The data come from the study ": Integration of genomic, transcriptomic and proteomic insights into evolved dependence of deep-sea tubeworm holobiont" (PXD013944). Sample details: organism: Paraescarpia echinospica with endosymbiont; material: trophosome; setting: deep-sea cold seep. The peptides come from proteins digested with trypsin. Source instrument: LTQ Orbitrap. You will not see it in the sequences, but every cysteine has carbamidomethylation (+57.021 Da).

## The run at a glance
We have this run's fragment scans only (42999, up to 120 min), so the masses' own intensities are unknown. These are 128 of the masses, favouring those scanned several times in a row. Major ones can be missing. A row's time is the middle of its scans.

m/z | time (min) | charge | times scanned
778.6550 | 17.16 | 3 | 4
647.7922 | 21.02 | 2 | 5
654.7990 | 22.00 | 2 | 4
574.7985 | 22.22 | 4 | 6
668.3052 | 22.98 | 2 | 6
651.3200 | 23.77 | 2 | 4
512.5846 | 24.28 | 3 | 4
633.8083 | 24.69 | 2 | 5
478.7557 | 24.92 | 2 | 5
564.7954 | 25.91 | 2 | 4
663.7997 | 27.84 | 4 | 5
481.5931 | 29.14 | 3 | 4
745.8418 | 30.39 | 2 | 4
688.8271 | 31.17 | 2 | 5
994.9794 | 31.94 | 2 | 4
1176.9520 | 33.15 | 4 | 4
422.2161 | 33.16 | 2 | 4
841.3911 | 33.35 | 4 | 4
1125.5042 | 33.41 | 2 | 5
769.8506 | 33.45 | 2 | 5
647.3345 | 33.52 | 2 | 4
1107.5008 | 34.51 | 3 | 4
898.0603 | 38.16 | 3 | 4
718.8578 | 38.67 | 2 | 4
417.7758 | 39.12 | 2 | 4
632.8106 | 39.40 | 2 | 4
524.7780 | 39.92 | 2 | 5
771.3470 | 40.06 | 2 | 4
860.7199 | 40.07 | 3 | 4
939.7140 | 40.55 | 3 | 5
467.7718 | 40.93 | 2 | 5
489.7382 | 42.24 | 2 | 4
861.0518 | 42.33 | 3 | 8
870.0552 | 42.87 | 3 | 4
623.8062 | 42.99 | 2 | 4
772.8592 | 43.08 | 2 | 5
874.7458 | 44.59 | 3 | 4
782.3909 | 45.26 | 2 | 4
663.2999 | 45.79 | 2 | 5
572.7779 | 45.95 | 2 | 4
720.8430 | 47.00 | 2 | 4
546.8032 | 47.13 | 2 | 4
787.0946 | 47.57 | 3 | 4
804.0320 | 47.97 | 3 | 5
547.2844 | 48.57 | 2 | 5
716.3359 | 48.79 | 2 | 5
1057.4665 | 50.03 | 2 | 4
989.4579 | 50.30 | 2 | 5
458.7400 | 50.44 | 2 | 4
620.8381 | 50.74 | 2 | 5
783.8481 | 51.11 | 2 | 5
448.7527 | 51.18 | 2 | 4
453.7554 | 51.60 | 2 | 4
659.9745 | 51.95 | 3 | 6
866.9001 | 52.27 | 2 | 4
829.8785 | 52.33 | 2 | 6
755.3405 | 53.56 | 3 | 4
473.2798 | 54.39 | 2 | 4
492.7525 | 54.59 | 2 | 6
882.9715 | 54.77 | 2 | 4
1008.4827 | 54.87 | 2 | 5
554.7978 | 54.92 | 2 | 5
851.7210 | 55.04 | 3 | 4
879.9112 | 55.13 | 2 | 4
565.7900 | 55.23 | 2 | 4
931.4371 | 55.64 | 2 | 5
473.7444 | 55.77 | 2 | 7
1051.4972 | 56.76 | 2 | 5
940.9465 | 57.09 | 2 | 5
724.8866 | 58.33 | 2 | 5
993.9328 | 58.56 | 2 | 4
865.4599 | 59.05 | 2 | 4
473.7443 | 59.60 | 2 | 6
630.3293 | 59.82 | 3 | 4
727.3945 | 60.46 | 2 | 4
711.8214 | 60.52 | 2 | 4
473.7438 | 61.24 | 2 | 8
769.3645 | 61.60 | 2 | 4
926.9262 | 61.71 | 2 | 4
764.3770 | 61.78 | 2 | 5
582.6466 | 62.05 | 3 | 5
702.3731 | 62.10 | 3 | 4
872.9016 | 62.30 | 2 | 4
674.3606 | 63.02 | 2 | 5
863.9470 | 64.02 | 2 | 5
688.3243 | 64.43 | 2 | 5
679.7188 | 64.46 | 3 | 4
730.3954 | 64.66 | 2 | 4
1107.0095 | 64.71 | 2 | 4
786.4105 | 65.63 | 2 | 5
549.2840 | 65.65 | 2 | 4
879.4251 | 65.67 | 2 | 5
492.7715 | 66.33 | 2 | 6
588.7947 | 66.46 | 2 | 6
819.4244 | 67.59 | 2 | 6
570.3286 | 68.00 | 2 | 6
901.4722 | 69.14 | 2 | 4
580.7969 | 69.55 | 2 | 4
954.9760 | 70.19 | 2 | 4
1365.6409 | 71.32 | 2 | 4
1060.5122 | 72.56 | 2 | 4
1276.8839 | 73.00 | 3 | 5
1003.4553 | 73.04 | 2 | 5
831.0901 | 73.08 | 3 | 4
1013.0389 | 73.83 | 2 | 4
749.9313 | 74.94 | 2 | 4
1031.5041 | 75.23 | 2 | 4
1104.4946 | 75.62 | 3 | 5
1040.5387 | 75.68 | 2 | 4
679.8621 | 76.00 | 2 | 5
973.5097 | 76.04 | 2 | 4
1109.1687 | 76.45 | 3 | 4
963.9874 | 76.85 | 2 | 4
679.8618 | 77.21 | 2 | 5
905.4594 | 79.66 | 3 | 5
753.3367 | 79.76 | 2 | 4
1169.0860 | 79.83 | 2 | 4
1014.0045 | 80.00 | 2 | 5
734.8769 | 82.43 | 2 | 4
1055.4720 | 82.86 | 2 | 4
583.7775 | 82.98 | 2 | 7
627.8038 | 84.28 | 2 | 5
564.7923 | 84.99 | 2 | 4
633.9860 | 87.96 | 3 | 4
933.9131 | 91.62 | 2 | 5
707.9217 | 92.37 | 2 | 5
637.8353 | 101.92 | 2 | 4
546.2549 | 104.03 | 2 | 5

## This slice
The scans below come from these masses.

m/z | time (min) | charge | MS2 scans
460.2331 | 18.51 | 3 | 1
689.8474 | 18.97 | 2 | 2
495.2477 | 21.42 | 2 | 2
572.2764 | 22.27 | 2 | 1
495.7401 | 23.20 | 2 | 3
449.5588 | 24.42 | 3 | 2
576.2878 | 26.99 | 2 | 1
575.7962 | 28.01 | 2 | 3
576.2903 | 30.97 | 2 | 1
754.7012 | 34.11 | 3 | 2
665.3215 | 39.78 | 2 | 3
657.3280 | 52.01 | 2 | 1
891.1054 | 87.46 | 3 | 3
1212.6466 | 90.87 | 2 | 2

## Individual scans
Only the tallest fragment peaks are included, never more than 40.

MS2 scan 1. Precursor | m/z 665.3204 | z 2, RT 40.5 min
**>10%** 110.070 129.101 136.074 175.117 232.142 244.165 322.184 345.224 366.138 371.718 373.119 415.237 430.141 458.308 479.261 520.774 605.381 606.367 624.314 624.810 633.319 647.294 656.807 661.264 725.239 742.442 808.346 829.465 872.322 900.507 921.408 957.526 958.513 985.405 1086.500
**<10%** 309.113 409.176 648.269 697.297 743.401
Ion assignments: 175.117 = y1, 232.142 = y2, 345.224 = y3, 458.308 = y4, 605.381 = y5, 742.442 = y6, 371.718 = y6²⁺, 829.465 = y7, 415.237 = y7²⁺, 900.507 = y8, 957.526 = y9, 479.261 = y9²⁺, 373.119 = b3, 430.141 = b4, 872.322 = b8, 985.405 = b9, 366.138 = b4-CH4SO, 661.264 = b7-CH4SO, 633.319 = p-CH4SO²⁺, 656.807 = p-NH3²⁺, 110.070 = imm H
Peptide call: [Gln->pyro-Glu]-QNM[Oxidation]GASHFIIGR
Confidence: very strong

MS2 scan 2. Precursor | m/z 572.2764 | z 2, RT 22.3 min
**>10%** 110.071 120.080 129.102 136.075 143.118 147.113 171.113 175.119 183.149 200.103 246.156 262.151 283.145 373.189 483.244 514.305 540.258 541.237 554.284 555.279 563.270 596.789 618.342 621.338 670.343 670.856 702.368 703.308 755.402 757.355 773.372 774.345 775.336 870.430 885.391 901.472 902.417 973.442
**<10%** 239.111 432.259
Ion assignments: 175.119 = y1, 262.151 = y2, 703.308 = y5, 774.345 = y6, 973.442 = y8, 171.113 = b2, 143.118 = a2, 563.270 = p-H2O²⁺, 200.103 = internal-AQ, 136.075 = imm Y
Peptide call: AVAQAYYDSR
Confidence: very strong

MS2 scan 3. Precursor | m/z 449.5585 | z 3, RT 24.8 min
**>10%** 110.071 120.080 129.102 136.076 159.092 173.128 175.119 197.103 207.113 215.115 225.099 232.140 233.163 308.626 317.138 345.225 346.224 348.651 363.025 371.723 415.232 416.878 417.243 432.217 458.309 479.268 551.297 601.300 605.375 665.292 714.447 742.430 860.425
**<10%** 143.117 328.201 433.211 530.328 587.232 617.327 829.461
Relative to scan 1, the neutral mass is about 17.03 Da heavier. Recurring here: scan 1's y3, y4, y5, y6, y6²⁺, y7, y7²⁺ and y9²⁺.
Ion assignments: 175.119 = y1, 232.140 = y2, 345.225 = y3, 458.309 = y4, 605.375 = y5, 742.430 = y6, 371.723 = y6²⁺, 829.461 = y7, 415.232 = y7²⁺, 479.268 = y9²⁺, 328.201 = y3-NH3, 601.300 = y11-NH3²⁺, 225.099 = b2-H2O, 587.232 = b6-H2O, 215.115 = a2, 110.071 = imm H, 120.080 = imm F
Peptide call: QNM[Oxidation]GASHFIIGR
Confidence: very strong

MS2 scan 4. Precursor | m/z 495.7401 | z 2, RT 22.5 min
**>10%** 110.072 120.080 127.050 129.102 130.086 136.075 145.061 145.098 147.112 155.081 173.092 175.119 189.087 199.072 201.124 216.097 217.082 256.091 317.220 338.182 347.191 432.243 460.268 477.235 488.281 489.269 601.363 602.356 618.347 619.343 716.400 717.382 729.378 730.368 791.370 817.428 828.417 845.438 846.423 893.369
Ion assignments: 147.112 = y1, 317.220 = y3, 432.243 = y4, 489.269 = y5, 602.356 = y6, 717.382 = y7, 846.423 = y8, 145.061 = b2, 129.102 = y1-H2O, 130.086 = y1-NH3, 828.417 = y8-H2O, 127.050 = b2-H2O, 256.091 = b3-H2O, 189.087 = internal-SE-CO, 199.072 = internal-SE-H2O, 217.082 = internal-SE
Peptide call: GSEDLGN[Deamidated]GLK
Confidence: very strong

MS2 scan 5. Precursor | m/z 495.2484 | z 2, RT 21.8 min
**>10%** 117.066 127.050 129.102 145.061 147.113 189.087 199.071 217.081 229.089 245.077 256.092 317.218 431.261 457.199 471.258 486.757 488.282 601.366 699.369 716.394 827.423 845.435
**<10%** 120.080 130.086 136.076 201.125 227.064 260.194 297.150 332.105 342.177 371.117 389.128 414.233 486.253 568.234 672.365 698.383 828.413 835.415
Compared with scan 4, this peptide measures about 0.98 Da lighter. The peaks in common include that scan's b2, y1 and y3. Moved by the same mass: that scan's y4 to 431.261, y5 to 488.282, y6 to 601.366, y7 to 716.394, y8 to 845.435.
Ion assignments: 147.113 = y1, 260.194 = y2, 317.218 = y3, 431.261 = y4, 488.282 = y5, 601.366 = y6, 716.394 = y7, 845.435 = y8, 145.061 = b2, 389.128 = b4, 129.102 = y1-H2O, 130.086 = y1-NH3, 414.233 = y4-NH3, 471.258 = y5-NH3, 698.383 = y7-H2O, 699.369 = y7-NH3, 827.423 = y8-H2O, 828.413 = y8-NH3, 127.050 = b2-H2O, 256.092 = b3-H2O, 371.117 = b4-H2O, 117.066 = a2, 189.087 = internal-SE-CO, 199.071 = internal-SE-H2O, 217.081 = internal-SE, 227.064 = internal-ED-H2O, 245.077 = internal-ED, 342.177 = internal-LGNG
Peptide call: GSEDLGNGLK
Confidence: very strong

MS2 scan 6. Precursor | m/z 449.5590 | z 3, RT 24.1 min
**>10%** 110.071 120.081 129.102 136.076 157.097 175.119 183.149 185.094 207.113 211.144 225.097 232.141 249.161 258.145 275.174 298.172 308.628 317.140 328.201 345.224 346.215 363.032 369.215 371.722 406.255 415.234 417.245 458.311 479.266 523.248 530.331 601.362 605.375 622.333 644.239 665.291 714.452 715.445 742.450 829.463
Same precursor as scan 3. Shared peaks include that scan's y2, y3, y4, y5, y6²⁺, y7, y7²⁺ and y9²⁺.
Ion assignments: 175.119 = y1, 232.141 = y2, 345.224 = y3, 458.311 = y4, 605.375 = y5, 742.450 = y6, 371.722 = y6²⁺, 829.463 = y7, 415.234 = y7²⁺, 479.266 = y9²⁺, 328.201 = y3-NH3, 225.097 = b2-H2O, 110.071 = imm H, 120.081 = imm F
Peptide call: QNM[Oxidation]GASHFIIGR
Confidence: very strong

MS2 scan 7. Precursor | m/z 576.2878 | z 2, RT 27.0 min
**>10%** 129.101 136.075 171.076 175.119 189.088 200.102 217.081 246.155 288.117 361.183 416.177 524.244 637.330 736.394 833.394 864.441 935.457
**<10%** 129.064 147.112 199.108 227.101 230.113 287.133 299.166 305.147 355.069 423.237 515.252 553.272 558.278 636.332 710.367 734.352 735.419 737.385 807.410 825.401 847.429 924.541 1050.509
Ion assignments: 175.119 = y1, 246.155 = y2, 361.183 = y3, 524.244 = y4, 637.330 = y5, 736.394 = y6, 864.441 = y7, 1050.509 = y9, 217.081 = b2, 288.117 = b3, 416.177 = b4, 515.252 = b5, 847.429 = y7-NH3, 189.088 = a2, 200.102 = internal-AQ, 136.075 = imm Y
Peptide call: TDAQVLYN[Deamidated]AR
Confidence: very strong

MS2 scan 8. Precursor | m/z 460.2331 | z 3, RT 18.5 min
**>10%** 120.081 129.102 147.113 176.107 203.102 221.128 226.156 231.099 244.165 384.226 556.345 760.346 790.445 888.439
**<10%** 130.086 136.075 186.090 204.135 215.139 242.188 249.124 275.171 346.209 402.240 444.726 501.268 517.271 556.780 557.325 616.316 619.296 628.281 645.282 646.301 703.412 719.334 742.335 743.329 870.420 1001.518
Ion assignments: 147.113 = y1, 244.165 = y2, 402.240 = y4, 517.271 = y5, 646.301 = y6, 760.346 = y7, 888.439 = y8, 444.726 = y8²⁺, 1001.518 = y9, 501.268 = y9²⁺, 616.316 = y11²⁺, 249.124 = b2, 129.102 = y1-H2O, 130.086 = y1-NH3, 226.156 = y2-H2O, 384.226 = y4-H2O, 628.281 = y6-H2O, 742.335 = y7-H2O, 743.329 = y7-NH3, 870.420 = y8-H2O, 556.780 = y10-H2O²⁺, 221.128 = a2, 203.102 = internal-TE-CO, 231.099 = internal-TE, 242.188 = internal-LK, 120.081 = imm F
Peptide call: FTELKNEDGTPK
Confidence: very strong

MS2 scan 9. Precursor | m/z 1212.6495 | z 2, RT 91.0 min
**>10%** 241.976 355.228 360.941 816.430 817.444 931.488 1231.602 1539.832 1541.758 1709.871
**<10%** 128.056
Ion assignments: 816.430 = y7, 1539.832 = y14, 355.228 = b3
Peptide call: LLQEETGLPVIVAEDPLTCVAR at M+1
Confidence: weak

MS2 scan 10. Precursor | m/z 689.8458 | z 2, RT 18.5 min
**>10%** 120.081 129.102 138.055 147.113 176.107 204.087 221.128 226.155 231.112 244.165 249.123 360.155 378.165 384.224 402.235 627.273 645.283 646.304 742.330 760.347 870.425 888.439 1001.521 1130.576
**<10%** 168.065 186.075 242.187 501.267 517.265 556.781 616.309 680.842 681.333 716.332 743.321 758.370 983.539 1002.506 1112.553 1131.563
Same neutral mass as scan 8, in a different charge state and at about the same time. Shared peaks include that scan's y4, y5, y6, y7, y8, y9, y9²⁺ and y11²⁺.
Ion assignments: 147.113 = y1, 244.165 = y2, 402.235 = y4, 517.265 = y5, 646.304 = y6, 760.347 = y7, 888.439 = y8, 1001.521 = y9, 501.267 = y9²⁺, 1130.576 = y10, 616.309 = y11²⁺, 249.123 = b2, 378.165 = b3, 129.102 = y1-H2O, 226.155 = y2-H2O, 384.224 = y4-H2O, 742.330 = y7-H2O, 743.321 = y7-NH3, 870.425 = y8-H2O, 1112.553 = y10-H2O, 556.781 = y10-H2O²⁺, 231.112 = b2-H2O, 360.155 = b3-H2O, 221.128 = a2, 680.842 = p-H2O²⁺, 681.333 = p-NH3²⁺, 242.187 = internal-LK, 120.081 = imm F
Peptide call: FTELKNEDGTPK
Confidence: very strong

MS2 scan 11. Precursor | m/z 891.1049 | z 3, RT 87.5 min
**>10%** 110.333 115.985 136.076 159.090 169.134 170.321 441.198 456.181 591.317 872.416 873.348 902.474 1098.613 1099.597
Ion assignments: 902.474 = y8, 1098.613 = y10, 591.317 = b5, 441.198 = internal-PVDE, 136.076 = imm Y
Peptide call: IINSYGGDM[Oxidation]GQTYGVPVDEIVEGIK at M+1
Confidence: weak

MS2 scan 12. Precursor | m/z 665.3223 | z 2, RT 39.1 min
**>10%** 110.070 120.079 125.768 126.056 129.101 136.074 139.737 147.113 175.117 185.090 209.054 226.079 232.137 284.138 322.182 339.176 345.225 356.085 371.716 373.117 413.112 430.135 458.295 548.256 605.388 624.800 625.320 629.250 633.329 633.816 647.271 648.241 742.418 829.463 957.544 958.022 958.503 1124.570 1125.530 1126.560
Same precursor as scan 1. Recurring here: scan 1's b4, y1, y2, y3, y5, y6²⁺, y7 and y9.
Ion assignments: 175.117 = y1, 232.137 = y2, 345.225 = y3, 605.388 = y5, 742.418 = y6, 371.716 = y6²⁺, 829.463 = y7, 957.544 = y9, 226.079 = b2, 373.117 = b3, 430.135 = b4, 209.054 = b2-NH3, 356.085 = b3-NH3, 413.112 = b4-NH3, 110.070 = imm H, 120.079 = imm F
Peptide call: [Gln->pyro-Glu]-QNM[Oxidation]GASHFIIGR
Confidence: very strong

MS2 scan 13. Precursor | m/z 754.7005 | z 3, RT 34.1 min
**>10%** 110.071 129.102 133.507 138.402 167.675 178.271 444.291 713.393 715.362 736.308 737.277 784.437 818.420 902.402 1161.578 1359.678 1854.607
Ion assignments: no assignments
Peptide call: unassigned

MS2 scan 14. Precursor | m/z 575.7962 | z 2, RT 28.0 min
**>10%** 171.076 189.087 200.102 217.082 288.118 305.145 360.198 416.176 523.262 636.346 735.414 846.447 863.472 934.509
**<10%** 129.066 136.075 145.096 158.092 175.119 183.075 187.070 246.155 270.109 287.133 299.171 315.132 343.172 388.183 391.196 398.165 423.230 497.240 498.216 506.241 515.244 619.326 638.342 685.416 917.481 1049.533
Relative to scan 7, the neutral mass is about 0.98 Da lighter. Recurring here: that scan's b2, b3, b4, b5, y1 and y2. Moved by the same mass: scan 7's y3 to 360.198, y4 to 523.262, y5 to 636.346, y6 to 735.414, y7 to 863.472.
Ion assignments: 175.119 = y1, 246.155 = y2, 360.198 = y3, 523.262 = y4, 636.346 = y5, 735.414 = y6, 863.472 = y7, 934.509 = y8, 1049.533 = y9, 217.082 = b2, 288.118 = b3, 416.176 = b4, 515.244 = b5, 158.092 = y1-NH3, 343.172 = y3-NH3, 846.447 = y7-NH3, 917.481 = y8-NH3, 270.109 = b3-H2O, 398.165 = b4-H2O, 497.240 = b5-H2O, 498.216 = b5-NH3, 189.087 = a2, 388.183 = a4, 187.070 = internal-DA, 200.102 = internal-AQ, 299.171 = internal-AQV, 315.132 = internal-DAQ, 391.196 = internal-LYN, 136.075 = imm Y
Peptide call: TDAQVLYNAR
Confidence: very strong

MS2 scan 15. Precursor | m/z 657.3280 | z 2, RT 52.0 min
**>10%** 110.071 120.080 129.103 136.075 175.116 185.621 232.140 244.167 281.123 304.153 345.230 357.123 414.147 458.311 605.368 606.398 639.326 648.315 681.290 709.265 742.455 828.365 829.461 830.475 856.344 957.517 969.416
Compared with scan 1, the neutral mass is about 15.98 Da lighter. Shared peaks include scan 1's y1, y2, y3, y4, y5, y7 and y9. Shifted by that mass: that scan's b4 to 414.147, b8 to 856.344, b9 to 969.416.
Ion assignments: 175.116 = y1, 232.140 = y2, 345.230 = y3, 458.311 = y4, 605.368 = y5, 829.461 = y7, 957.517 = y9, 357.123 = b3, 414.147 = b4, 709.265 = b7, 856.344 = b8, 969.416 = b9, 648.315 = p-H2O²⁺, 110.071 = imm H, 120.080 = imm F
Peptide call: [Gln->pyro-Glu]-QNMGASHFIIGR
Confidence: strong

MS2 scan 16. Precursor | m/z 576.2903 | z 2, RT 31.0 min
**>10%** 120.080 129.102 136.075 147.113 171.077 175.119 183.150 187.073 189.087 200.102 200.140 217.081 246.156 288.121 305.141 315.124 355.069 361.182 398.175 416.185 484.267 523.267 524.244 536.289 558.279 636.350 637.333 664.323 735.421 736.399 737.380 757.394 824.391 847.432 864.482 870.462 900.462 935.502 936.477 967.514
Same precursor as scan 7, but 4 min later. Recurring here: that scan's b3, b4, y1, y2, y3, y4, y5 and y6.
Ion assignments: 175.119 = y1, 246.156 = y2, 361.182 = y3, 524.244 = y4, 637.333 = y5, 736.399 = y6, 935.502 = y8, 217.081 = b2, 288.121 = b3, 416.185 = b4, 847.432 = y7-NH3, 398.175 = b4-H2O, 189.087 = a2, 187.073 = internal-DA, 200.102 = internal-AQ, 136.075 = imm Y
Peptide call: TDAQVLYN[Deamidated]AR
Confidence: very strong

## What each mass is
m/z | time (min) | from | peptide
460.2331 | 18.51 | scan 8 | FTELKNEDGTPK
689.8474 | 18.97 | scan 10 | FTELKNEDGTPK
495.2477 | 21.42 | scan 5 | GSEDLGNGLK
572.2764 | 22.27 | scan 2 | AVAQAYYDSR
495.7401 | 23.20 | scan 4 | GSEDLGN[Deamidated]GLK
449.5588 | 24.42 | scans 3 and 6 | QNM[Oxidation]GASHFIIGR
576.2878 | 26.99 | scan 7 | TDAQVLYN[Deamidated]AR
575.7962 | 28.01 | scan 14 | TDAQVLYNAR
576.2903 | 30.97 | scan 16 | TDAQVLYN[Deamidated]AR
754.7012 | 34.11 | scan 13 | no label
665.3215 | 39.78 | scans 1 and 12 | [Gln->pyro-Glu]-QNM[Oxidation]GASHFIIGR
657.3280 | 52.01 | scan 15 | [Gln->pyro-Glu]-QNMGASHFIIGR
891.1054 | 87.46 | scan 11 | IINSYGGDM[Oxidation]GQTYGVPVDEIVEGIK at M+1 (uncertain)
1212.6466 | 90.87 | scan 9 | LLQEETGLPVIVAEDPLTCVAR at M+1 (uncertain)